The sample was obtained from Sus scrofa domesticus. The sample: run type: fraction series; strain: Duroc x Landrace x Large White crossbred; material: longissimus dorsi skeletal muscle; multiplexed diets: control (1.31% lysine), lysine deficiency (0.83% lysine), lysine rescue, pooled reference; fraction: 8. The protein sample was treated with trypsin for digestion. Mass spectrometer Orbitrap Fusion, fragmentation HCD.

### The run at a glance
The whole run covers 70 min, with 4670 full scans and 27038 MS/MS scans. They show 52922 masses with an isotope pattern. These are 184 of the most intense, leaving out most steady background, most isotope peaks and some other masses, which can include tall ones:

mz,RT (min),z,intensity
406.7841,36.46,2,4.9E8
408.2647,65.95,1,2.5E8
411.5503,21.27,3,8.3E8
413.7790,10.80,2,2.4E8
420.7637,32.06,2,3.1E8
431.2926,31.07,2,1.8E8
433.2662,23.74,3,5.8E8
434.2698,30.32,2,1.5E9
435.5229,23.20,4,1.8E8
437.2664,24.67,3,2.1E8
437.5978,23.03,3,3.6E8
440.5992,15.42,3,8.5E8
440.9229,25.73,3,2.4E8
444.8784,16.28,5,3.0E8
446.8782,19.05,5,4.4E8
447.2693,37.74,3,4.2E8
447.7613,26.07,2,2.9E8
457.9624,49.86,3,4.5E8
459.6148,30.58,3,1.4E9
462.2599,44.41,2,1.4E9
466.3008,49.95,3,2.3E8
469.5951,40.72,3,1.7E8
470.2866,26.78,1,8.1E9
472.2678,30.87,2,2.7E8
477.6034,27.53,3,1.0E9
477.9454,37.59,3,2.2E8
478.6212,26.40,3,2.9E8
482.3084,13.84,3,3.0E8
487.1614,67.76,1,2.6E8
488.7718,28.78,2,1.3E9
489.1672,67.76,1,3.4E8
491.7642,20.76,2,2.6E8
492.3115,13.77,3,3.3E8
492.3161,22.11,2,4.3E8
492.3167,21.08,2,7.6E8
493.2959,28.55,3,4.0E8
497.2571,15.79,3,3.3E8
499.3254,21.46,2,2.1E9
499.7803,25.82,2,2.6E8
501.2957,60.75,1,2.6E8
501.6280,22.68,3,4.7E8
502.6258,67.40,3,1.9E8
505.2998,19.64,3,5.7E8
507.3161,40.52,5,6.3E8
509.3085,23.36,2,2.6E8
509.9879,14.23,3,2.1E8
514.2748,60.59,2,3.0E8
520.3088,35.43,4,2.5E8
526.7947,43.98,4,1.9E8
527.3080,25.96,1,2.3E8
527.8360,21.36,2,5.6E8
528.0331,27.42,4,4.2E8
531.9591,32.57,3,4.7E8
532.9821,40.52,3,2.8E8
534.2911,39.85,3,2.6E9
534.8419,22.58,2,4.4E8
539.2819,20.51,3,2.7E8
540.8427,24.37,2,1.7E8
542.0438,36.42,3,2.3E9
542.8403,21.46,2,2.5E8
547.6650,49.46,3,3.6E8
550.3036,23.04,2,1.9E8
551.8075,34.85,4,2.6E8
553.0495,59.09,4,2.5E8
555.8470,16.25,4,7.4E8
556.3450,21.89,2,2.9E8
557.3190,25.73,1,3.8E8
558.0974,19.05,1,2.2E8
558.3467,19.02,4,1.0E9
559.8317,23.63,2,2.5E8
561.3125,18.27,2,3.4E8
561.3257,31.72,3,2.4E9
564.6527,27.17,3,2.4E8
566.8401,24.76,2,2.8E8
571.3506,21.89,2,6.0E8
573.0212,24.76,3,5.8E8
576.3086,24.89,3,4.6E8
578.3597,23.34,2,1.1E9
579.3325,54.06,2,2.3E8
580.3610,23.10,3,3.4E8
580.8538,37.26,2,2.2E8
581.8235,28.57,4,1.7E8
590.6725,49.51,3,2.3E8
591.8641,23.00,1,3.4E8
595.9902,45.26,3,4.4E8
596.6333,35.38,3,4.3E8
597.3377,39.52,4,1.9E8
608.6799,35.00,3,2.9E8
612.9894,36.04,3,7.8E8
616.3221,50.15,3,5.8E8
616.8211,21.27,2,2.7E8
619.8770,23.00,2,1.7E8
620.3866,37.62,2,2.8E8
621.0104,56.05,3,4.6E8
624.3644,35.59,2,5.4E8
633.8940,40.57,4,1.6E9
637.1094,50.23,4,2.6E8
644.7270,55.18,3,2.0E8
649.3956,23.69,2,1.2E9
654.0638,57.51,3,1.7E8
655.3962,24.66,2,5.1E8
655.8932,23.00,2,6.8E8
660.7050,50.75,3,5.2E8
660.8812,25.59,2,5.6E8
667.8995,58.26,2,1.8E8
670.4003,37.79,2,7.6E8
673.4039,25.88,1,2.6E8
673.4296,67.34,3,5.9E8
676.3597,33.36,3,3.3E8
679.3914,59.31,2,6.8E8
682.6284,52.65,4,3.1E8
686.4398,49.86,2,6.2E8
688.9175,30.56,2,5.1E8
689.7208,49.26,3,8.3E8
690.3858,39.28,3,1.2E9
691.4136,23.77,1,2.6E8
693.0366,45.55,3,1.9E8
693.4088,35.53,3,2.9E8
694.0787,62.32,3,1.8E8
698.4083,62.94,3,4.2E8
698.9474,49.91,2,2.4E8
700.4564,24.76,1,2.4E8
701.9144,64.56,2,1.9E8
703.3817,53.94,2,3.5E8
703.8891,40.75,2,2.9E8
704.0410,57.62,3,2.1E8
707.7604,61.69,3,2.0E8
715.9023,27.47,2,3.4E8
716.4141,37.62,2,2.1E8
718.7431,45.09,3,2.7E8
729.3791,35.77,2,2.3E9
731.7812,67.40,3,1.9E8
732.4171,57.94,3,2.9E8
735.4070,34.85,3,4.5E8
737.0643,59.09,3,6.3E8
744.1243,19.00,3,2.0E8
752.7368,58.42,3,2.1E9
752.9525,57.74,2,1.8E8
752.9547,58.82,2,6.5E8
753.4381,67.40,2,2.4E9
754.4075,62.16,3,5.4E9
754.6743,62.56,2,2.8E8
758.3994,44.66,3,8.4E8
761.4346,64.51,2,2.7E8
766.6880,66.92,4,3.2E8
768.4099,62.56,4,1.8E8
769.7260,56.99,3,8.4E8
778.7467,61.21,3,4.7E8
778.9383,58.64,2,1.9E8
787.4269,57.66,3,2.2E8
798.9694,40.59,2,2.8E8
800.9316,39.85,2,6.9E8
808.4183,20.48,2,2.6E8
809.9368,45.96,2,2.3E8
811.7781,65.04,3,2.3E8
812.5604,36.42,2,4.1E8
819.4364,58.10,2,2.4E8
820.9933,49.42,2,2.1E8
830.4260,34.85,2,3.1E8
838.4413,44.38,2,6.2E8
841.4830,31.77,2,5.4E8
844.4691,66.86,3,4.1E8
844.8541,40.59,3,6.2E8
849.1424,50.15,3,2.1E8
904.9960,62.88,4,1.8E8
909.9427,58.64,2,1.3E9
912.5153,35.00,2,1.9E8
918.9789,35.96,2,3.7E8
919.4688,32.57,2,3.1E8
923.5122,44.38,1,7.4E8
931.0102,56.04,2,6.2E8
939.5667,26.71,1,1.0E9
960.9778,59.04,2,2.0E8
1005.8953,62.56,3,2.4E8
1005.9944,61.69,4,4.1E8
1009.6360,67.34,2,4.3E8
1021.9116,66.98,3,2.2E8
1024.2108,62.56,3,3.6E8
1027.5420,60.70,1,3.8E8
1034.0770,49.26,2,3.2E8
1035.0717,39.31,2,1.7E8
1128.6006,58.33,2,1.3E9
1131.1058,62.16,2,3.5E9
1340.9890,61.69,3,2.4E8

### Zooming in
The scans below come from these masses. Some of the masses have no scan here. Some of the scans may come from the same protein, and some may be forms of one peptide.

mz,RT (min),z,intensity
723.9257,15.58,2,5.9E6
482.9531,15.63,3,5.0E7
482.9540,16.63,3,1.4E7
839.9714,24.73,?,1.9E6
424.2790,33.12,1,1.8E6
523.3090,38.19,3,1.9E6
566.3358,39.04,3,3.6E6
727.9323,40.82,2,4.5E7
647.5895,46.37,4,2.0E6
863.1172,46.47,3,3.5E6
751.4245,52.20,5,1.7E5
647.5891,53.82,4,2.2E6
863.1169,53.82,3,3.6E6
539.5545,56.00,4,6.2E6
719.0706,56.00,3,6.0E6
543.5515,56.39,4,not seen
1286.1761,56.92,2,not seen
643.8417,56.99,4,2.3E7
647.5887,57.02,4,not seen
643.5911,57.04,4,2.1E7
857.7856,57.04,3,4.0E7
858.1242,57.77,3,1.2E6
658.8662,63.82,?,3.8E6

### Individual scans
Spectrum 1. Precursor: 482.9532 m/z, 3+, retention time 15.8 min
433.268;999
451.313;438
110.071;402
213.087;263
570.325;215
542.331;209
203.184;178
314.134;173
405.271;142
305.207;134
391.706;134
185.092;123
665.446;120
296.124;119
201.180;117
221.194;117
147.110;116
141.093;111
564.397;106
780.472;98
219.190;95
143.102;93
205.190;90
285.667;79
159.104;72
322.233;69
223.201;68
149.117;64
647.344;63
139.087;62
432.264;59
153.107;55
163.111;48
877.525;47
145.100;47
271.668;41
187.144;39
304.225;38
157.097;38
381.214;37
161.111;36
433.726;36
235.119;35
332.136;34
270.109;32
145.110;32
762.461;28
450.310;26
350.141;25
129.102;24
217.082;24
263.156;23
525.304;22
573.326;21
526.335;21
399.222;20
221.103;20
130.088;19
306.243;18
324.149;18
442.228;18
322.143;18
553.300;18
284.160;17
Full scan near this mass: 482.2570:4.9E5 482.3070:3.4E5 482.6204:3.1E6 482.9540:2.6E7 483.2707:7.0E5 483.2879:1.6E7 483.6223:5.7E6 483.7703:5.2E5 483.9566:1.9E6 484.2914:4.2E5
Peak identities: {"b(1)": 433.268, "y(1)": 451.313, "immonium H": 110.071, "int PD": 213.087, "b(2)": 570.325, "a(2)": 542.331, "int PDT": 314.134, "a(1)": 405.271, "b(4) 2+": 391.706, "int PD-CO": 185.092, "y(3)": 665.446, "int PDT-H2O": 296.124, "y(2)": 564.397, "y(4)": 780.472, "b(2) 2+": 285.667, "y(5)": 877.525, "int HP": 235.119, "y(4)-H2O": 762.461, "int HPD": 350.141, "int DT": 217.082, "b(5) 2+": 442.228, "b(2)-NH3": 553.300}
Best match: (+304.21)-QHPDTLK(+304.21), possible, 50% / (+304.21)-QHPDTIK(+304.21), possible, 50%
I/L variants: identical fragment masses.

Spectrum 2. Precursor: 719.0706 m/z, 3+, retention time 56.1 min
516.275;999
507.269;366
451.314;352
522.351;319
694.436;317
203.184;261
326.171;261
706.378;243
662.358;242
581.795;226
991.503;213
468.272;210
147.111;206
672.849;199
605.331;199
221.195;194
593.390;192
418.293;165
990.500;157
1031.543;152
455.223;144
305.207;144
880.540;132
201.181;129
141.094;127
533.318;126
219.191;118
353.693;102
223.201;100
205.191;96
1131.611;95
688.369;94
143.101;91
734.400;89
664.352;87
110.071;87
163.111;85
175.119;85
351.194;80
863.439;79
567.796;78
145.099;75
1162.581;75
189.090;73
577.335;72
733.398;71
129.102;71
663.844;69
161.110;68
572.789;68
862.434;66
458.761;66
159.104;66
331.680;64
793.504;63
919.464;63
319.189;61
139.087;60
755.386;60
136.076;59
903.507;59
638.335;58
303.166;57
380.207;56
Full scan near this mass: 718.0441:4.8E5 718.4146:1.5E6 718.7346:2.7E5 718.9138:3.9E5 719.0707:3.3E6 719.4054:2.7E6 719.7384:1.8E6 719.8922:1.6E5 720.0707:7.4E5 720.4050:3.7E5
Peak identities: {"b(6) 2+": 516.275, "b(6)-H2O 2+": 507.269, "y(1)": 451.314, "y(2)": 522.351, "y(4)": 694.436, "int PLD": 326.171, "b(3)": 706.378, "b(7) 2+": 581.795, "b(1)": 468.272, "b(9)-H2O 2+": 672.849, "b(2)": 605.331, "y(3)": 593.390, "b(6)": 1031.543, "y(6)": 880.540, "b(3) 2+": 353.693, "b(3)-H2O": 688.369, "immonium H": 110.071, "b(7)": 1162.581, "a(2)": 577.335, "b(7)-H2O 2+": 572.789, "b(5) 2+": 458.761, "y(5)": 793.504, "immonium Y": 136.076, "b(8) 2+": 638.335, "b(2) 2+": 303.166}
Best match: (+304.21)-YHTPLDMLSVTAAK(+304.21), confident, 99%

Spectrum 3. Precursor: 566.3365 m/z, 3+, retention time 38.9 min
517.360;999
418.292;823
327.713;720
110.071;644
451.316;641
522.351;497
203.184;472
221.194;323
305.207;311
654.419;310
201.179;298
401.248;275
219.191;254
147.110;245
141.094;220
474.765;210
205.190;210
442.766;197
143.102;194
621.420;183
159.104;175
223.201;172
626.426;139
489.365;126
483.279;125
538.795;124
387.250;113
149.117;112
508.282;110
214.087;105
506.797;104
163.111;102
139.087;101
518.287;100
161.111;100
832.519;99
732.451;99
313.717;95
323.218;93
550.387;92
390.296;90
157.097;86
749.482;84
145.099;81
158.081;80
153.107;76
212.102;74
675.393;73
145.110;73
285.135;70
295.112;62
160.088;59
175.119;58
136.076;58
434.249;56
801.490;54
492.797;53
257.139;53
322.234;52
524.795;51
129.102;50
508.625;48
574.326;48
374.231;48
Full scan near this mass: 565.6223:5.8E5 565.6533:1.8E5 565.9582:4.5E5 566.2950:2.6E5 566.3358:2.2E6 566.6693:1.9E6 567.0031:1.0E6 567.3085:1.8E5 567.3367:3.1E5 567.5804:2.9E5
Peak identities: {"b(2)": 517.360, "b(1)": 418.292, "b(3) 2+": 327.713, "immonium H": 110.071, "y(1)": 451.316, "y(2)": 522.351, "b(3)": 654.419, "b(4) 2+": 401.248, "b(5) 2+": 474.765, "y(3)": 621.420, "a(3)": 626.426, "a(2)": 489.365, "b(6) 2+": 538.795, "y(5)-CH4SO": 832.519, "y(4)-NH3": 732.451, "a(1)": 390.296, "y(4)": 749.482, "int HF": 285.135, "int FM(+15.99)": 295.112, "b(4)": 801.490, "int HF-CO": 257.139}
Best match: (+304.21)-LVHFM(+15.99)QVAK(+304.21), confident, 99%

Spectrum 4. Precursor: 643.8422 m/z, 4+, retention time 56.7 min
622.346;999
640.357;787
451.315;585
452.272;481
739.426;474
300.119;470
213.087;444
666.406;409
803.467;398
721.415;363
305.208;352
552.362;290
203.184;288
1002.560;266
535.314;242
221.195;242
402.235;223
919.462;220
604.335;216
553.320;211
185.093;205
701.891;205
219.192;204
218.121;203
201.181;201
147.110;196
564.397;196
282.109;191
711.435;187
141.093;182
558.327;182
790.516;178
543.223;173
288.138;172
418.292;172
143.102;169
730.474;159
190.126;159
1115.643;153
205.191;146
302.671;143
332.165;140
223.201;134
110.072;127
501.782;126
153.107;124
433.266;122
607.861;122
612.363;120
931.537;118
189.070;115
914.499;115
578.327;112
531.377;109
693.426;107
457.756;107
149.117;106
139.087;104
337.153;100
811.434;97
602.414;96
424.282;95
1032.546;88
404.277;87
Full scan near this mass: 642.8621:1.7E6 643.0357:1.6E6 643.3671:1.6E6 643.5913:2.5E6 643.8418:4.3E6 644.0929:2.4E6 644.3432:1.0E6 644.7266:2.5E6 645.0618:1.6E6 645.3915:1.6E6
Peak identities: {"b(3)-H2O": 622.346, "b(3)": 640.357, "y(1)": 451.315, "b(4)": 739.426, "int PDS": 300.119, "int PD": 213.087, "y(3)": 666.406, "y(4)": 803.467, "b(4)-H2O": 721.415, "y(2)": 552.362, "y(6)": 1002.560, "b(2)-H2O": 535.314, "y(4) 2+": 402.235, "b(2)": 553.320, "int PD-CO": 185.093, "y(10) 2+": 701.891, "int PDS-H2O": 282.109, "a(4)": 711.435, "y(7) 2+": 558.327, "int GMV": 288.138, "y(7)": 1115.643, "immonium H": 110.072, "y(6) 2+": 501.782, "y(8) 2+": 607.861, "a(3)": 612.363, "y(5)": 931.537, "int MG": 189.070, "y(5)-NH3": 914.499, "y(5)-NH3 2+": 457.756, "a(1)": 424.282}
Best match: (+304.21)-FTSVPDSMGMVLAQHNTK(+304.21) via the M+1 peak, confident, 99%

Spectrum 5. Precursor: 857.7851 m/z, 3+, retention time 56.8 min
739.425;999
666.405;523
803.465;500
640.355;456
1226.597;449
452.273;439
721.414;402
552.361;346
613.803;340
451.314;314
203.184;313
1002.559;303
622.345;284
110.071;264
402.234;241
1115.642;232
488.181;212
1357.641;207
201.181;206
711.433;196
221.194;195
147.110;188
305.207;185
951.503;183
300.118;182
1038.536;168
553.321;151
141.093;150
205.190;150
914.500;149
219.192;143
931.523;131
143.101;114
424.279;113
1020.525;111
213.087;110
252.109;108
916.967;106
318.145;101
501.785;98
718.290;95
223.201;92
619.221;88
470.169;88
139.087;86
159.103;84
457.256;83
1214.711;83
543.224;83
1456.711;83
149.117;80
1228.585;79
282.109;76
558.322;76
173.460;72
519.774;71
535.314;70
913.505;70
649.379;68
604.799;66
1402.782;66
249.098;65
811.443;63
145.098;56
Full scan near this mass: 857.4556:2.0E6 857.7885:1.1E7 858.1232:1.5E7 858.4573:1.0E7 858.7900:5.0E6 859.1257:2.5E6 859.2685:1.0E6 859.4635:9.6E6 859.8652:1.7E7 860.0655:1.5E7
Peak identities: {"b(4)": 739.425, "y(3)": 666.405, "y(4)": 803.465, "b(3)": 640.355, "b(9)": 1226.597, "b(1)": 452.273, "b(4)-H2O": 721.414, "y(2)": 552.361, "y(1)": 451.314, "y(6)": 1002.559, "b(3)-H2O": 622.345, "immonium H": 110.071, "y(4) 2+": 402.234, "y(7)": 1115.642, "int PDSMG": 488.181, "b(10)": 1357.641, "a(4)": 711.433, "b(6)": 951.503, "int PDS": 300.118, "b(7)": 1038.536, "b(2)": 553.321, "y(5)-NH3": 914.500, "y(5)": 931.523, "a(1)": 424.279, "b(7)-H2O": 1020.525, "int PD": 213.087, "int HN": 252.109, "y(14) 2+": 916.967, "y(6) 2+": 501.785, "int PDSMGM": 619.221, "y(5)-H2O 2+": 457.256, "y(8)": 1214.711, "b(11)": 1456.711, "int PDS-H2O": 282.109, "y(7) 2+": 558.322, "b(2)-H2O": 535.314, "y(5)-H2O": 913.505, "y(3)-NH3": 649.379, "y(10)": 1402.782}
Best match: (+304.21)-FTSVPDSMGMVLAQHNTK(+304.21), confident, 99%

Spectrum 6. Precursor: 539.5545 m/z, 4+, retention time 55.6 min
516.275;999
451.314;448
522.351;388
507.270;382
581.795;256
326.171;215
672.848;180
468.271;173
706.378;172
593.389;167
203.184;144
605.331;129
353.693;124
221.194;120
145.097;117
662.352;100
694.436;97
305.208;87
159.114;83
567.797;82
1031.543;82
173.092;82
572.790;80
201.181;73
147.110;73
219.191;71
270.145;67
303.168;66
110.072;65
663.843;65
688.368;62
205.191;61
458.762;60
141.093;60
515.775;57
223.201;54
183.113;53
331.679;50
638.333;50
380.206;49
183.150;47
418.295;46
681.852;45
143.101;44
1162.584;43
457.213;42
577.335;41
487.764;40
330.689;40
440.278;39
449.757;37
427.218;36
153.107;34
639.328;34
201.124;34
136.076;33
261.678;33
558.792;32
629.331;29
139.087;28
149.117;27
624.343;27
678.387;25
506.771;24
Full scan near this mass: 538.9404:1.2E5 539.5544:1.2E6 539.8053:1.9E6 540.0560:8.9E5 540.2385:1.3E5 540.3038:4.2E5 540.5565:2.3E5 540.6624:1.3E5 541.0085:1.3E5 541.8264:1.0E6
Same neutral mass as scan 2, at another charge. Shared peaks include scan 2's b(6) 2+, b(7), b(7) 2+, b(8) 2+, y(1), y(2), y(3) and y(4).
Peak identities: {"b(6) 2+": 516.275, "y(1)": 451.314, "y(2)": 522.351, "b(6)-H2O 2+": 507.270, "b(7) 2+": 581.795, "int PLD": 326.171, "b(9)-H2O 2+": 672.848, "b(1)": 468.271, "b(3)": 706.378, "y(3)": 593.389, "b(2)": 605.331, "b(3) 2+": 353.693, "int TA-CO": 145.097, "y(4)": 694.436, "b(6)": 1031.543, "int TA": 173.092, "b(7)-H2O 2+": 572.790, "b(2) 2+": 303.168, "immonium H": 110.072, "b(3)-H2O": 688.368, "b(5) 2+": 458.762, "int LS-H2O": 183.113, "b(8) 2+": 638.333, "b(9) 2+": 681.852, "b(7)": 1162.584, "a(2)": 577.335, "a(1)": 440.278, "b(5)-H2O 2+": 449.757, "int TPLD": 427.218, "int LS": 201.124, "immonium Y": 136.076, "y(2) 2+": 261.678, "b(8)-H2O 2+": 629.331, "a(3)": 678.387}
Best match: (+304.21)-YHTPLDMLSVTAAK(+304.21), confident, 99%

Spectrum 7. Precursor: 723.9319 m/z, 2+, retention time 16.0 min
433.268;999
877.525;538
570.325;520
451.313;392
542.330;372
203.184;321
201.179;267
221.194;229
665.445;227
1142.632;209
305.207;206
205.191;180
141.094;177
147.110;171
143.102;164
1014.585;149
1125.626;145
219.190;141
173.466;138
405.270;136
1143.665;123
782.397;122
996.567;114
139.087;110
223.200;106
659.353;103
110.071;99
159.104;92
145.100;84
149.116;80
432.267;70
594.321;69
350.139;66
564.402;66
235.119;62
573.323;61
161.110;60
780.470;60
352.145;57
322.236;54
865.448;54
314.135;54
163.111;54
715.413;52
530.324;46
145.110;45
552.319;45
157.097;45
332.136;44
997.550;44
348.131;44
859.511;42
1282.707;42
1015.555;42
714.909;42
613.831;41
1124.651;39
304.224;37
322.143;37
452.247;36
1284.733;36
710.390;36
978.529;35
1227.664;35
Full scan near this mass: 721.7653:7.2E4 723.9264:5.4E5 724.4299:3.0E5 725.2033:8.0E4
Peak identities: {"b(1)": 433.268, "y(5)": 877.525, "b(2)": 570.325, "y(1)": 451.313, "a(2)": 542.330, "y(3)": 665.445, "y(6)": 1014.585, "a(1)": 405.270, "b(4)": 782.397, "y(6)-H2O": 996.567, "immonium H": 110.071, "y(2)": 564.402, "int HP": 235.119, "y(4)": 780.470, "b(5)-H2O": 865.448, "p-NH3 2+": 715.413, "b(2)-H2O": 552.319, "y(6)-NH3": 997.550, "y(5)-H2O": 859.511, "p-H2O 2+": 714.909, "b(6)-H2O": 978.529}
Best match: (+304.21)-QHPDTLK(+304.21), possible, 50% / (+304.21)-QHPDTIK(+304.21), possible, 50%
I/L variants: identical fragment masses.

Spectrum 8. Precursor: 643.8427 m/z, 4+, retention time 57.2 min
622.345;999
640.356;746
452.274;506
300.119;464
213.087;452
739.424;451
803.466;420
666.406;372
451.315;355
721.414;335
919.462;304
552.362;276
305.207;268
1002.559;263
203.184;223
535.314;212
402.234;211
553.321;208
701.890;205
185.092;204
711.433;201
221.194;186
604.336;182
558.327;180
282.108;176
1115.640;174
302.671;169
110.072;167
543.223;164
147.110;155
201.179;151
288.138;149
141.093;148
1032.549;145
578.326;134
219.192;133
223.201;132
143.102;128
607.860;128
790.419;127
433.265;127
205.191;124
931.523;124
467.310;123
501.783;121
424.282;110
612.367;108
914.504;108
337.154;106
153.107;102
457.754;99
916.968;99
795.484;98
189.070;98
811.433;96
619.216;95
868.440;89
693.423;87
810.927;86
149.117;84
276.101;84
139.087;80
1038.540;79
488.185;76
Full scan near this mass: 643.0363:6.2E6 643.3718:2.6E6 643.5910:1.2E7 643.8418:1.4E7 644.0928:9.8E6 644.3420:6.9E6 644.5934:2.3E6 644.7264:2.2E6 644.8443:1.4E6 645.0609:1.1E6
Peak identities: {"b(3)-H2O": 622.345, "b(3)": 640.356, "b(1)": 452.274, "int PDS": 300.119, "int PD": 213.087, "b(4)": 739.424, "y(4)": 803.466, "y(3)": 666.406, "y(1)": 451.315, "b(4)-H2O": 721.414, "y(2)": 552.362, "y(6)": 1002.559, "b(2)-H2O": 535.314, "y(4) 2+": 402.234, "b(2)": 553.321, "y(10) 2+": 701.890, "int PD-CO": 185.092, "a(4)": 711.433, "y(7) 2+": 558.327, "int PDS-H2O": 282.108, "y(7)": 1115.640, "immonium H": 110.072, "int GMV": 288.138, "y(8) 2+": 607.860, "y(5)": 931.523, "y(6) 2+": 501.783, "a(1)": 424.282, "a(3)": 612.367, "y(5)-NH3": 914.504, "y(5)-NH3 2+": 457.754, "y(14) 2+": 916.968, "int MG": 189.070, "y(12) 2+ M+1": 811.433, "int PDSMGM": 619.216, "y(13) 2+": 868.440, "y(12) 2+": 810.927, "int SMG": 276.101, "b(7)": 1038.540}
Best match: (+304.21)-FTSVPDSMGMVLAQHNTK(+304.21) via the M+1 peak, confident, 99%

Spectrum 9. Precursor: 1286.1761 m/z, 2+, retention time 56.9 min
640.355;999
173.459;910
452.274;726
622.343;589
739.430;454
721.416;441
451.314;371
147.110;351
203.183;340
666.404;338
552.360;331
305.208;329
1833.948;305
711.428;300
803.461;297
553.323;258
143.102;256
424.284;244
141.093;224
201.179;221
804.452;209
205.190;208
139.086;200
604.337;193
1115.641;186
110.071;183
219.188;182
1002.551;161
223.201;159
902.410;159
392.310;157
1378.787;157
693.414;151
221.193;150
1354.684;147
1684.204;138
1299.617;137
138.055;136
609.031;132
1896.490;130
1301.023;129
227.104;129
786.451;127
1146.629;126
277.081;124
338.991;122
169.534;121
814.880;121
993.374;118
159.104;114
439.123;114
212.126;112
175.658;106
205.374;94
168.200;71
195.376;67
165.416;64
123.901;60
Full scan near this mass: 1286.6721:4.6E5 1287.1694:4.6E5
Same neutral mass as scan 5, at another charge and at about the same time. Shared peaks include that scan's b(3), b(4), y(1), y(2), y(3), y(4), y(6) and y(7).
Peak identities: {"b(3)": 640.355, "b(1)": 452.274, "b(3)-H2O": 622.343, "b(4)": 739.430, "b(4)-H2O": 721.416, "y(1)": 451.314, "y(3)": 666.404, "y(2)": 552.360, "intact tag": 305.208, "a(4)": 711.428, "y(4)": 803.461, "b(2)": 553.323, "a(1)": 424.284, "y(7)": 1115.641, "immonium H": 110.071, "y(6)": 1002.551}
Best match: (+304.21)-FTSVPDSMGMVLAQHNTK(+304.21), confident, 99%

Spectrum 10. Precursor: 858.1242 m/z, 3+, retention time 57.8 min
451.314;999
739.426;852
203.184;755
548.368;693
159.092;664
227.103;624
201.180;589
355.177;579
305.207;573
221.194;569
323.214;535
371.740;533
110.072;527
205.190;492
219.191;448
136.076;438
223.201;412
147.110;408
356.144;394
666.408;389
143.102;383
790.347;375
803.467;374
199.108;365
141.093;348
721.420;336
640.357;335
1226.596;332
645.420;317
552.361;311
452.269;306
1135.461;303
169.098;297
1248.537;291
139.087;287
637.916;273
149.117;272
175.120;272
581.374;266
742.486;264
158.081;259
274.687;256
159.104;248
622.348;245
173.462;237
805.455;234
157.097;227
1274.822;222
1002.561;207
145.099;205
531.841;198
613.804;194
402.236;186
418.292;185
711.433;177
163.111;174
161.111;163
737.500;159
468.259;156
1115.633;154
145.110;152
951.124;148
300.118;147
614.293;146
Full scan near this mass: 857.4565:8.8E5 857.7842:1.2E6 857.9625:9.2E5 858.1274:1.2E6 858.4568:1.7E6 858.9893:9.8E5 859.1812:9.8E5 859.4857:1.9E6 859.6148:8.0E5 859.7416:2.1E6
Peak identities: {"y(1)": 451.314, "b(4)": 739.426, "immonium H": 110.072, "y(3)": 666.408, "y(4)": 803.467, "b(4)-H2O": 721.420, "b(3)": 640.357, "b(9)": 1226.596, "y(2)": 552.361, "b(3)-H2O": 622.348, "y(6)": 1002.561, "y(4) 2+": 402.236, "a(4)": 711.433, "y(7)": 1115.633, "int PDS": 300.118}
Best match: (+304.21)-FTSVPDSMGMVLAQHNTK(+304.21) via the M+1 peak, confident, 99%

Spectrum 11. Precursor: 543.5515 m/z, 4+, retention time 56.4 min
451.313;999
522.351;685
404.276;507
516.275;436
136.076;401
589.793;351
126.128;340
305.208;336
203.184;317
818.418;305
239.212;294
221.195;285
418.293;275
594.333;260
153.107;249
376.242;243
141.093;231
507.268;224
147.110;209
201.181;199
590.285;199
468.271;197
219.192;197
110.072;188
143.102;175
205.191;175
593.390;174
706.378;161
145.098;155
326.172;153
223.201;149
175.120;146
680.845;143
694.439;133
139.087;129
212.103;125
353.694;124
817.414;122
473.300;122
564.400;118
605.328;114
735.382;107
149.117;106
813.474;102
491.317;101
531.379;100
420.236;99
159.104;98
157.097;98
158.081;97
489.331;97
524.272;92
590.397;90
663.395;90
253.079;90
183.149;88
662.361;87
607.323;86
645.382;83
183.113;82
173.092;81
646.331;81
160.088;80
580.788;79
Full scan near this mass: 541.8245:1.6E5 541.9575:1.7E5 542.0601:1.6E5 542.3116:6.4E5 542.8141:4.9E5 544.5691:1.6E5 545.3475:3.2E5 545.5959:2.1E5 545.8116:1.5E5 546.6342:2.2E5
Against scan 2, this peptide measures about 15.99 Da heavier. The peaks in common include that scan's b(2), b(3), b(3) 2+, b(6) 2+, y(1), y(2), y(3) and y(4). Moved by the same mass, divided by the ion's charge: scan 2's b(7) 2+ to 589.793, b(8) 2+ to 646.331.
Peak identities: {"y(1)": 451.313, "y(2)": 522.351, "b(6) 2+": 516.275, "immonium Y": 136.076, "b(7) 2+": 589.793, "b(6)-H2O 2+": 507.268, "b(1)": 468.271, "immonium H": 110.072, "y(3)": 593.390, "b(3)": 706.378, "int PLD": 326.172, "b(9)-H2O 2+": 680.845, "y(4)": 694.439, "b(3) 2+": 353.694, "b(2)": 605.328, "b(8) 2+": 646.331, "b(7)-H2O 2+": 580.788}
Best match: (+304.21)-YHTPLDM(+15.99)LSVTAAK(+304.21), confident, 99%

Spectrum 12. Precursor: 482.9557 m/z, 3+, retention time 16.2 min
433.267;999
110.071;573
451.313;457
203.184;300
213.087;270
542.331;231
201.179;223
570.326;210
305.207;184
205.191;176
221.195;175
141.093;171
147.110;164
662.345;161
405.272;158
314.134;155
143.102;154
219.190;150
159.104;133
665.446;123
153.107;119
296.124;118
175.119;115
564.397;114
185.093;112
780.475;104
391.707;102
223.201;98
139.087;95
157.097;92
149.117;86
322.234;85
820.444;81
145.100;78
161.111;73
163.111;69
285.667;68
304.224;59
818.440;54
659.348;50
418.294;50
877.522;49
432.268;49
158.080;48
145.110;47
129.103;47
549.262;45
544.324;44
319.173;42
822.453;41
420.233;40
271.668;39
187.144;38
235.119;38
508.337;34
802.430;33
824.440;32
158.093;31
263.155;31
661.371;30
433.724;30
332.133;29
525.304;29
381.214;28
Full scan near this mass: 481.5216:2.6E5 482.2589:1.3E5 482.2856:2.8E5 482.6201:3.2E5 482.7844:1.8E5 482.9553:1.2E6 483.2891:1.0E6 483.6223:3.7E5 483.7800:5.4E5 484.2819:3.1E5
Peak identities: {"b(1)": 433.267, "immonium H": 110.071, "y(1)": 451.313, "int PD": 213.087, "a(2)": 542.331, "b(2)": 570.326, "a(1)": 405.272, "int PDT": 314.134, "y(3)": 665.446, "int PDT-H2O": 296.124, "y(2)": 564.397, "int PD-CO": 185.093, "y(4)": 780.475, "b(4) 2+": 391.707, "b(2) 2+": 285.667, "y(5)": 877.522, "int HP": 235.119}
Best match: (+304.21)-QHPDTLK(+304.21), possible, 50% / (+304.21)-QHPDTIK(+304.21), possible, 50%
I/L variants: identical fragment masses.

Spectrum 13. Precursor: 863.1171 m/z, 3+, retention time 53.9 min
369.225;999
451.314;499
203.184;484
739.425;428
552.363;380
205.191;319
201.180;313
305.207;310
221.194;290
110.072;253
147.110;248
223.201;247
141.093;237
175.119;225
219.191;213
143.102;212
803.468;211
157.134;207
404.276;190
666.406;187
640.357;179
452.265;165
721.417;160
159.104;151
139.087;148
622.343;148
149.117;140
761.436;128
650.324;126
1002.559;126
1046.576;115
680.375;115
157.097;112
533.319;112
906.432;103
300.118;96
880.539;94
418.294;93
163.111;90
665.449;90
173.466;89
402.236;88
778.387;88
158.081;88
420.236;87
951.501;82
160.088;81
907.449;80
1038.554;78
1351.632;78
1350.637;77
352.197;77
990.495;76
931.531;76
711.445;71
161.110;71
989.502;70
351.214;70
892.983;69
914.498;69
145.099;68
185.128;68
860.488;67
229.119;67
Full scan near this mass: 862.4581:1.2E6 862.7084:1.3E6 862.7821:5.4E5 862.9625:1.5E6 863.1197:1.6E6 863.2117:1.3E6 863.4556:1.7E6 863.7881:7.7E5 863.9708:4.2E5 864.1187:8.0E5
Against scan 9, the neutral mass is about 15.99 Da heavier. Shared peaks include that scan's b(3), b(4), y(1), y(2), y(3), y(4) and y(6).
Peak identities: {"y(1)": 451.314, "b(4)": 739.425, "y(2)": 552.363, "immonium H": 110.072, "y(4)": 803.468, "y(3)": 666.406, "b(3)": 640.357, "b(4)-H2O": 721.417, "b(3)-H2O": 622.343, "y(6)": 1002.559, "int PDS": 300.118, "y(4) 2+": 402.236, "b(6)": 951.501, "y(5)-NH3": 914.498}
Best match: (+304.21)-FTSVPDSMGM(+15.99)VLAQHNTK(+304.21), possible, 55% / (+304.21)-FTSVPDSM(+15.99)GMVLAQHNTK(+304.21), possible, 45%
The fragments leave the site open.

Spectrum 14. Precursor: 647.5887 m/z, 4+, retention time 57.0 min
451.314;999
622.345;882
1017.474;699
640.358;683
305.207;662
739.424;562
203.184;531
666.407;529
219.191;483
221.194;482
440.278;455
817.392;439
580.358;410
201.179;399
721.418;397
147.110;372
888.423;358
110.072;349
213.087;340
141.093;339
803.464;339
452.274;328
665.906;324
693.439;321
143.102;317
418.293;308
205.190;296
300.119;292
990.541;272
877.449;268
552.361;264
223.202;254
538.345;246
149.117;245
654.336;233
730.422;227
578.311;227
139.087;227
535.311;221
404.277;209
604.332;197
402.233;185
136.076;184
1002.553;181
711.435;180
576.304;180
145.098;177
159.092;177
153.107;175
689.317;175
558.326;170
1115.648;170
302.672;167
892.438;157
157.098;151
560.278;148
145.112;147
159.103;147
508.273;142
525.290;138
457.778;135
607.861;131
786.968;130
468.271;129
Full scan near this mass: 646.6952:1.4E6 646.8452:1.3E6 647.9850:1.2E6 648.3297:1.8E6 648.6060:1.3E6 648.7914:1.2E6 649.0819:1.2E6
Compared with scan 9, this peptide measures about 15.99 Da heavier. Shared peaks include that scan's b(3), b(4), y(1), y(2), y(3), y(4), y(6) and y(7).
Peak identities: {"y(1)": 451.314, "b(3)-H2O": 622.345, "b(3)": 640.358, "b(4)": 739.424, "y(3)": 666.407, "b(4)-H2O": 721.418, "immonium H": 110.072, "y(4)": 803.464, "b(1)": 452.274, "int PDS": 300.119, "y(2)": 552.361, "b(2)-H2O": 535.311, "y(4) 2+": 402.233, "y(6)": 1002.553, "a(4)": 711.435, "y(7) 2+": 558.326, "y(7)": 1115.648, "y(8) 2+": 607.861, "y(10) 3+": 468.271}
Best match: (+304.21)-FTSVPDSM(+15.99)GMVLAQHNTK(+304.21), possible, 55% / (+304.21)-FTSVPDSMGM(+15.99)VLAQHNTK(+304.21), possible, 40%
The fragments leave the site open.

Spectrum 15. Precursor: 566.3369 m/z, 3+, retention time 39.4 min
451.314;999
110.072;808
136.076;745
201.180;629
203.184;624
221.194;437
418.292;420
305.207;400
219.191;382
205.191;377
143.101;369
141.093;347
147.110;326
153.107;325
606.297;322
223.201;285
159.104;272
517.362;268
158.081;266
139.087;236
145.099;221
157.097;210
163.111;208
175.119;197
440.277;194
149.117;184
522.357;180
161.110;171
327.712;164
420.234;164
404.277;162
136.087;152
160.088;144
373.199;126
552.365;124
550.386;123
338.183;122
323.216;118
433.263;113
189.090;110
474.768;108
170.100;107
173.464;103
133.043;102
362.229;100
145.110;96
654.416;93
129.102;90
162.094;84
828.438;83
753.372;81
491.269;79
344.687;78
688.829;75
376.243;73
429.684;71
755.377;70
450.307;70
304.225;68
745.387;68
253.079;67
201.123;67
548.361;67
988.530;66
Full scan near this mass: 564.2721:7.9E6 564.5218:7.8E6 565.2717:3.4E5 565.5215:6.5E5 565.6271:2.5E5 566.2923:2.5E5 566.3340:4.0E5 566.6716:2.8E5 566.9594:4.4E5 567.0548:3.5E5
Same precursor as scan 3 and at about the same time. The peaks in common include that scan's b(1), b(2), b(3), b(3) 2+, b(5) 2+, y(1) and y(2).
Peak identities: {"y(1)": 451.314, "immonium H": 110.072, "b(1)": 418.292, "b(2)": 517.362, "y(2)": 522.357, "b(3) 2+": 327.712, "b(5) 2+": 474.768, "b(3)": 654.416}
Best match: (+304.21)-LVHFM(+15.99)QVAK(+304.21), confident, 99%

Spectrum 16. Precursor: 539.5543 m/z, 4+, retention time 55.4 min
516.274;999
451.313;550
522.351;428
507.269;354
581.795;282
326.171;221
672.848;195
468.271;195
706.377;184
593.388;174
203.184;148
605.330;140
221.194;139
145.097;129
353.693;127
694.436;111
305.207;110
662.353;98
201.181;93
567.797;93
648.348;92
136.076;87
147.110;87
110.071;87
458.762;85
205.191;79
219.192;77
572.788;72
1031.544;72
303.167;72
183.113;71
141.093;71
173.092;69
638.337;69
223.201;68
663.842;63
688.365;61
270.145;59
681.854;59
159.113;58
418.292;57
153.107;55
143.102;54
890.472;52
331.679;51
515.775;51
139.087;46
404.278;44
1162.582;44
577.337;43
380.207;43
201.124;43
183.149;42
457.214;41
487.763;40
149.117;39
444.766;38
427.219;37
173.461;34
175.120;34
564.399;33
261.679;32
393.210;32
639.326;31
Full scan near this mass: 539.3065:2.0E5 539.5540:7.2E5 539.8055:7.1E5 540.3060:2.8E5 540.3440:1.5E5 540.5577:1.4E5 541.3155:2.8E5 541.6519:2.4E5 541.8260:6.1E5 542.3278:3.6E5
Same precursor as scan 6 and at about the same time. Recurring here: scan 6's b(7) 2+, b(8) 2+, b(9) 2+, y(1), y(2), y(2) 2+, y(3) and y(4).
Peak identities: {"b(6) 2+": 516.274, "y(1)": 451.313, "y(2)": 522.351, "b(6)-H2O 2+": 507.269, "b(7) 2+": 581.795, "int PLD": 326.171, "b(9)-H2O 2+": 672.848, "b(1)": 468.271, "b(3)": 706.377, "y(3)": 593.388, "b(2)": 605.330, "int TA-CO": 145.097, "b(3) 2+": 353.693, "y(4)": 694.436, "immonium Y": 136.076, "immonium H": 110.071, "b(5) 2+": 458.762, "b(7)-H2O 2+": 572.788, "b(6)": 1031.544, "b(2) 2+": 303.167, "int LS-H2O": 183.113, "int TA": 173.092, "b(8) 2+": 638.337, "b(3)-H2O": 688.365, "b(9) 2+": 681.854, "b(7)": 1162.582, "a(2)": 577.337, "int LS": 201.124, "int TPLD": 427.219, "y(2) 2+": 261.679, "b(4)-H2O 2+": 393.210}
Best match: (+304.21)-YHTPLDMLSVTAAK(+304.21), confident, 99%

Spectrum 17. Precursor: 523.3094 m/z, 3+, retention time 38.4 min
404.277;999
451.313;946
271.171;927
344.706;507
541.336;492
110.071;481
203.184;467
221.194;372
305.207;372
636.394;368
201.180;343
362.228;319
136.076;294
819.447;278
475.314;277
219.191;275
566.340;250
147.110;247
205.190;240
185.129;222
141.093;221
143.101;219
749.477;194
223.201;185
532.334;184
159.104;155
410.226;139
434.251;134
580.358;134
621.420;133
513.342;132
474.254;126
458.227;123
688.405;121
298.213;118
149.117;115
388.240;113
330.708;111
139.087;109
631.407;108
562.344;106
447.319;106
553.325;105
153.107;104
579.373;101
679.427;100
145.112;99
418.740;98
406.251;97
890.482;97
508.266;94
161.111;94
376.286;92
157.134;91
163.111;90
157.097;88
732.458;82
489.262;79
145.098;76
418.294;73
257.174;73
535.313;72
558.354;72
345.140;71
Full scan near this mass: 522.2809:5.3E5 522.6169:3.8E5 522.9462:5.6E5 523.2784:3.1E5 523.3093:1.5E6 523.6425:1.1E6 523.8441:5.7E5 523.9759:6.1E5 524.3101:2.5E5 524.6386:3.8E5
Relative to scan 3, the neutral mass is about 129.08 Da lighter. Shared peaks include that scan's y(1), y(3) and y(4). Moved by the same mass, divided by the ion's charge: that scan's b(5) 2+ to 410.226 (b(4) 2+ here), b(6) 2+ to 474.254 (b(5) 2+ here).
Peak identities: {"b(1)": 404.277, "y(1)": 451.313, "b(2) 2+": 271.171, "b(3) 2+": 344.706, "b(2)": 541.336, "immonium H": 110.071, "b(4)": 819.447, "y(4)": 749.477, "b(4) 2+": 410.226, "y(3)": 621.420, "a(2)": 513.342, "b(5) 2+": 474.254, "b(3)": 688.405, "a(1)": 376.286, "y(4)-NH3": 732.458}
Best match: (+304.21)-VHFMQVAK(+304.21), confident, 98%

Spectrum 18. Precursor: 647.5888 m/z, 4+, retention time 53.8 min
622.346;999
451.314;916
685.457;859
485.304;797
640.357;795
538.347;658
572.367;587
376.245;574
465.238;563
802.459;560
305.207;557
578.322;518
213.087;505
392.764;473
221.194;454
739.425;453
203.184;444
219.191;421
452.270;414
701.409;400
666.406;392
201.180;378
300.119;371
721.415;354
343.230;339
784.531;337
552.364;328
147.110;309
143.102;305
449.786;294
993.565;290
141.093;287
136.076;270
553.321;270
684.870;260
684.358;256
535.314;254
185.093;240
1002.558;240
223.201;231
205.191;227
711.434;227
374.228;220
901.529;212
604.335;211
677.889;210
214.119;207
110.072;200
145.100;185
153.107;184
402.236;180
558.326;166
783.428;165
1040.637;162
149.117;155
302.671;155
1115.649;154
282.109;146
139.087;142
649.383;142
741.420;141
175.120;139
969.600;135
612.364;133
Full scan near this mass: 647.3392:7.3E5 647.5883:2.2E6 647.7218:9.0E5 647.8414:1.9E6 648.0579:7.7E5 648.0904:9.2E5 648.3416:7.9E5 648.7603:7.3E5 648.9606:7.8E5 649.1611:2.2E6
Relative to scan 9, the neutral mass is about 15.99 Da heavier. Shared peaks include scan 9's b(2), b(3), b(4), y(1), y(2), y(3), y(6) and y(7).
Peak identities: {"b(3)-H2O": 622.346, "y(1)": 451.314, "b(3)": 640.357, "b(4)": 739.425, "y(3)": 666.406, "int PDS": 300.119, "b(4)-H2O": 721.415, "y(2)": 552.364, "b(2)": 553.321, "b(2)-H2O": 535.314, "y(6)": 1002.558, "a(4)": 711.434, "immonium H": 110.072, "y(4) 2+": 402.236, "y(7) 2+": 558.326, "y(7)": 1115.649, "int PDS-H2O": 282.109, "y(3)-NH3": 649.383, "a(3)": 612.364}
Best match: (+304.21)-FTSVPDSM(+15.99)GMVLAQHNTK(+304.21), possible, 55% / (+304.21)-FTSVPDSMGM(+15.99)VLAQHNTK(+304.21), possible, 45%
The fragments leave the site open.

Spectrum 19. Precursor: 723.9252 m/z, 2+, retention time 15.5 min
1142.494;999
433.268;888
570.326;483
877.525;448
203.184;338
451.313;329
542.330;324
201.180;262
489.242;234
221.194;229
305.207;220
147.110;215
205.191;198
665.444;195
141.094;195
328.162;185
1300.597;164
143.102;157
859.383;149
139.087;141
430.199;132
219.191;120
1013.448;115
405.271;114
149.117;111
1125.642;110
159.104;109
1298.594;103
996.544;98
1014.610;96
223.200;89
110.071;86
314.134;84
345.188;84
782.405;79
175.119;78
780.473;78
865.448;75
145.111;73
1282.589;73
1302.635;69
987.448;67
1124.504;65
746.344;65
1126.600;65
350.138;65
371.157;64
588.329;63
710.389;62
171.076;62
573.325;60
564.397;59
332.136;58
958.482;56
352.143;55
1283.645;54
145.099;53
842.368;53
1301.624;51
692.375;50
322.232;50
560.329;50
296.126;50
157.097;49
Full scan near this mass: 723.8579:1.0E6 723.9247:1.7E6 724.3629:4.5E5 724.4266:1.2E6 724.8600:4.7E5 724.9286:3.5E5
Peak identities: {"b(1)": 433.268, "b(2)": 570.326, "y(5)": 877.525, "y(1)": 451.313, "a(2)": 542.330, "y(3)": 665.444, "a(1)": 405.271, "b(6)": 996.544, "immonium H": 110.071, "int PDT": 314.134, "b(4)": 782.405, "y(4)": 780.473, "b(5)-H2O": 865.448, "y(2)": 564.397}
Best match: (+304.21)-QHPDTLK(+304.21), possible, 50% / (+304.21)-QHPDTIK(+304.21), possible, 50%
I/L variants: identical fragment masses.

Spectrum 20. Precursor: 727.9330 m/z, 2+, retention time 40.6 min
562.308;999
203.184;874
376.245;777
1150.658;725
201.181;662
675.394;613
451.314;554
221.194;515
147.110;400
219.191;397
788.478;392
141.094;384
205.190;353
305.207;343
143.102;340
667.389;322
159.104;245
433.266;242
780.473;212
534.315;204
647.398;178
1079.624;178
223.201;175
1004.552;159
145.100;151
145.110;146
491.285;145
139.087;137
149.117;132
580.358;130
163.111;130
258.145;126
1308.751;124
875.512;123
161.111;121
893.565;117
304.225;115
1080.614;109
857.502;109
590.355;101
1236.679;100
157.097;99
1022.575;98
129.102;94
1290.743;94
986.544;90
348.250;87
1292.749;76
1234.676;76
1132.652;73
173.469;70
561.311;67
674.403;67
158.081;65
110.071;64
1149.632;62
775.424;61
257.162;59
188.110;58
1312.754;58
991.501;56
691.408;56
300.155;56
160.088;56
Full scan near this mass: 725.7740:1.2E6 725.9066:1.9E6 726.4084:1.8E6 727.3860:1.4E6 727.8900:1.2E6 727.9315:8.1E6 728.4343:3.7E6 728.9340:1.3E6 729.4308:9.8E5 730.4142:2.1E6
Peak identities: {"b(3)": 562.308, "b(1)": 376.245, "b(4)": 675.394, "y(1)": 451.314, "b(5)": 788.478, "y(3)": 667.389, "b(2)": 433.266, "y(4)": 780.473, "a(3)": 534.315, "a(4)": 647.398, "y(7)": 1079.624, "b(7)": 1004.552, "y(2)": 580.358, "b(6)": 875.512, "y(5)": 893.565, "b(6)-H2O": 857.502, "b(7)-H2O": 986.544, "a(1)": 348.250, "int GEI": 300.155}
Best match: (+304.21)-AGEILSEK(+304.21), possible, 60% / (+304.21)-AGELISEK(+304.21), possible, 40%
I/L variants: identical fragment masses.

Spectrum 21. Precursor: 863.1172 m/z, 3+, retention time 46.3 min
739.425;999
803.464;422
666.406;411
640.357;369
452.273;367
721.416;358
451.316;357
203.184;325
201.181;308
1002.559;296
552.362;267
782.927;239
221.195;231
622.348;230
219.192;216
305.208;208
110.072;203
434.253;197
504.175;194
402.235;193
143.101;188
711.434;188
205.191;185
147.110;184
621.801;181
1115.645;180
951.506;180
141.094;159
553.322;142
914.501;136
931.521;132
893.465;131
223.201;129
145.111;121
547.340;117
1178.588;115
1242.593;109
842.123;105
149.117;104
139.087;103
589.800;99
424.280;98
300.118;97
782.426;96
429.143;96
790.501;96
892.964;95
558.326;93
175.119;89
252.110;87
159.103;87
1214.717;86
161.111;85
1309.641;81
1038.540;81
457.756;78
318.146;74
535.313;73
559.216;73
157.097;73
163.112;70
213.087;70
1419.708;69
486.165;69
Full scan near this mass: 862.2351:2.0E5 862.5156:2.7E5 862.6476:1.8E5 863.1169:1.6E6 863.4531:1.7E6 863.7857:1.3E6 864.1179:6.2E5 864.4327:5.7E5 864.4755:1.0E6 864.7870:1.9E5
Against scan 9, this peptide measures about 15.99 Da heavier. Shared peaks include scan 9's b(3), b(4), y(1), y(2), y(3), y(4), y(6) and y(7).
Peak identities: {"b(4)": 739.425, "y(4)": 803.464, "y(3)": 666.406, "b(3)": 640.357, "b(4)-H2O": 721.416, "y(1)": 451.316, "y(6)": 1002.559, "y(2)": 552.362, "b(3)-H2O": 622.348, "immonium H": 110.072, "int PDSM(+15.99)G": 504.175, "y(4) 2+": 402.235, "a(4)": 711.434, "y(7)": 1115.645, "b(6)": 951.506, "b(2)": 553.322, "y(5)-NH3": 914.501, "y(5)": 931.521, "b(9)-CH4SO": 1178.588, "b(9)": 1242.593, "a(1)": 424.280, "int PDS": 300.118, "y(7) 2+": 558.326, "int HN": 252.110, "y(8)": 1214.717, "b(10)-CH4SO": 1309.641, "b(7)": 1038.540, "y(5)-NH3 2+": 457.756, "b(2)-H2O": 535.313, "int PD": 213.087}
Best match: (+304.21)-FTSVPDSM(+15.99)GMVLAQHNTK(+304.21), confident, 98%

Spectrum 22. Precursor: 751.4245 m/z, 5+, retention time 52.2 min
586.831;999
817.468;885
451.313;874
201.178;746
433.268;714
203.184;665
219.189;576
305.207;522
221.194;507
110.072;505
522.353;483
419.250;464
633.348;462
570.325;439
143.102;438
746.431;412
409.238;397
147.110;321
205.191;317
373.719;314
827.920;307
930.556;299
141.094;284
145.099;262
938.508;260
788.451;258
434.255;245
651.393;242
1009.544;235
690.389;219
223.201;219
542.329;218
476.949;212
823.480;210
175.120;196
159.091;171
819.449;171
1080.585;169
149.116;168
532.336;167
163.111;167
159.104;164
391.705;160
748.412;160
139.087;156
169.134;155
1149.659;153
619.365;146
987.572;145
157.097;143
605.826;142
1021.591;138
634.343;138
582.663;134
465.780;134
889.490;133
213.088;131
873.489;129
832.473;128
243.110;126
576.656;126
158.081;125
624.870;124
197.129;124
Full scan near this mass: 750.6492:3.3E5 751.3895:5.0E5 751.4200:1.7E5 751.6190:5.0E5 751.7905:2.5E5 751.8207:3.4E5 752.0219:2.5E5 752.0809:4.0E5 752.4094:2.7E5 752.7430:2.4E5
Peak identities: {"b(1)": 433.268, "immonium H": 110.072, "b(2)": 570.325, "b(8) 2+": 788.451, "y(9) 2+": 690.389, "a(2)": 542.329, "b(7) 3+": 476.949, "y(1)": 175.120, "b(14)-H2O 2+": 1080.585, "b(4) 2+": 391.705, "y(7)": 1149.659, "y(6)": 1021.591, "y(13) 2+": 889.490, "b(10)-H2O 2+": 873.489, "y(8) 2+": 624.870}
Best match: (+304.21)-QHPDTLK(+304.21)FTSIVDSPVMVQAK(+304.21)QNTR, probable, 90%

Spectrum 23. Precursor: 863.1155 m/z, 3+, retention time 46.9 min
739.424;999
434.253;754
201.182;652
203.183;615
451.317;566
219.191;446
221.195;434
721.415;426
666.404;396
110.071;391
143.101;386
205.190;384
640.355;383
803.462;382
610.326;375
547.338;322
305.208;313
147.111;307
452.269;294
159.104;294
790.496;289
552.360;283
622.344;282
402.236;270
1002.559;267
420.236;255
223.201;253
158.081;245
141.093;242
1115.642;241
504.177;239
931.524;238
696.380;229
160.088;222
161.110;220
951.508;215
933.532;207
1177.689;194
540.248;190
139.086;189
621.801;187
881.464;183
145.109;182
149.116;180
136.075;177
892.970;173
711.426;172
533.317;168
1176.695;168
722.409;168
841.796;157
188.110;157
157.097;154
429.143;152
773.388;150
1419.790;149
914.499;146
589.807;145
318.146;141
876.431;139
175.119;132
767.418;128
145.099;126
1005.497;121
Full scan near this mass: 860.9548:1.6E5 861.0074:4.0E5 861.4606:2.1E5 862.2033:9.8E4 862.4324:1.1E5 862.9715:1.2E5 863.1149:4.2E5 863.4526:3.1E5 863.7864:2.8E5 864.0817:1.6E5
The same precursor as scan 21. The peaks in common include scan 21's y(1), y(2), y(3), y(4), y(4) 2+, y(5), y(6) and y(7).
Peak identities: {"b(4)": 739.424, "y(1)": 451.317, "b(4)-H2O": 721.415, "y(3)": 666.404, "immonium H": 110.071, "b(3)": 640.355, "y(4)": 803.462, "y(2)": 552.360, "b(3)-H2O": 622.344, "y(4) 2+": 402.236, "y(6)": 1002.559, "y(7)": 1115.642, "y(5)": 931.524, "b(6)": 951.508, "a(4)": 711.426, "y(5)-NH3": 914.499, "y(13) 2+": 876.431}
Best match: (+304.21)-FTSVPDSM(+15.99)GMVLAQHNTK(+304.21), likely, 80% / (+304.21)-FTSVPDSMGM(+15.99)VLAQHNTK(+304.21), unlikely, 15%
The fragments leave the site open.

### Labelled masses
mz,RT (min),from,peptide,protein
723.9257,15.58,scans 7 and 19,(+304.21)-QHPDTLK(+304.21) (I or L uncertain),SH3 domain-containing protein (A0A8D1MNM1)
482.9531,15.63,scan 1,(+304.21)-QHPDTLK(+304.21) (I or L uncertain),SH3 domain-containing protein (A0A8D1MNM1)
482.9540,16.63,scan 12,(+304.21)-QHPDTLK(+304.21) (I or L uncertain),SH3 domain-containing protein (A0A8D1MNM1)
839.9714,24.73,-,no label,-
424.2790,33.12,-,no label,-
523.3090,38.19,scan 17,(+304.21)-VHFMQVAK(+304.21),SH3 domain-containing protein (A0A8D1MNM1)
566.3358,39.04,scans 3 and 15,(+304.21)-LVHFM(+15.99)QVAK(+304.21),SH3 domain-containing protein (A0A8D1MNM1)
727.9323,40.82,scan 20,(+304.21)-AGEILSEK(+304.21) (I or L uncertain),SH3 domain-containing protein (A0A8D1MNM1)
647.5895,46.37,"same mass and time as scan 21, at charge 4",(+304.21)-FTSVPDSM(+15.99)GMVLAQHNTK(+304.21),SH3 domain-containing protein (A0A8D1MNM1)
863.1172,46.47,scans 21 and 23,(+304.21)-FTSVPDSM(+15.99)GMVLAQHNTK(+304.21),SH3 domain-containing protein (A0A8D1MNM1)
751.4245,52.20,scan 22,(+304.21)-QHPDTLK(+304.21)FTSIVDSPVMVQAK(+304.21)QNTR,SH3 domain-containing protein (A0A8D1MNM1)
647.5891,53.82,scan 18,(+304.21)-FTSVPDSM(+15.99)GMVLAQHNTK(+304.21) (site uncertain),SH3 domain-containing protein (A0A8D1MNM1)
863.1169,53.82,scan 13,(+304.21)-FTSVPDSMGM(+15.99)VLAQHNTK(+304.21) (site uncertain),SH3 domain-containing protein (A0A8D1MNM1)
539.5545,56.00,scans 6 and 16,(+304.21)-YHTPLDMLSVTAAK(+304.21),SH3 domain-containing protein (A0A8D1MNM1)
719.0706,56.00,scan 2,(+304.21)-YHTPLDMLSVTAAK(+304.21),SH3 domain-containing protein (A0A8D1MNM1)
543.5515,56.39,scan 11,(+304.21)-YHTPLDM(+15.99)LSVTAAK(+304.21),SH3 domain-containing protein (A0A8D1MNM1)
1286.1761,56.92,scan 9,(+304.21)-FTSVPDSMGMVLAQHNTK(+304.21),SH3 domain-containing protein (A0A8D1MNM1)
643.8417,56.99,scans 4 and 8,(+304.21)-FTSVPDSMGMVLAQHNTK(+304.21) via the M+1 peak,SH3 domain-containing protein (A0A8D1MNM1)
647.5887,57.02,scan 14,(+304.21)-FTSVPDSM(+15.99)GMVLAQHNTK(+304.21) (site uncertain),SH3 domain-containing protein (A0A8D1MNM1)
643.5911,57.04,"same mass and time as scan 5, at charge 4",(+304.21)-FTSVPDSMGMVLAQHNTK(+304.21),SH3 domain-containing protein (A0A8D1MNM1)
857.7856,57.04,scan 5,(+304.21)-FTSVPDSMGMVLAQHNTK(+304.21),SH3 domain-containing protein (A0A8D1MNM1)
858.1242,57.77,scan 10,(+304.21)-FTSVPDSMGMVLAQHNTK(+304.21) via the M+1 peak,SH3 domain-containing protein (A0A8D1MNM1)
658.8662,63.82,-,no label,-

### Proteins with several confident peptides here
- Scans 1, 2, 3, 4, 5, 6, 7, 8, 9, 10, 11, 12, 13, 14, 15, 16, 17, 18, 19, 20, 21, 22 and 23: 7 peptides of SH3 domain-containing protein (A0A8D1MNM1). These scans cover residues 1225-1249, 1476-1493, 1620-1633, 1702-1709 and 1838-1846 of its 6666 residues.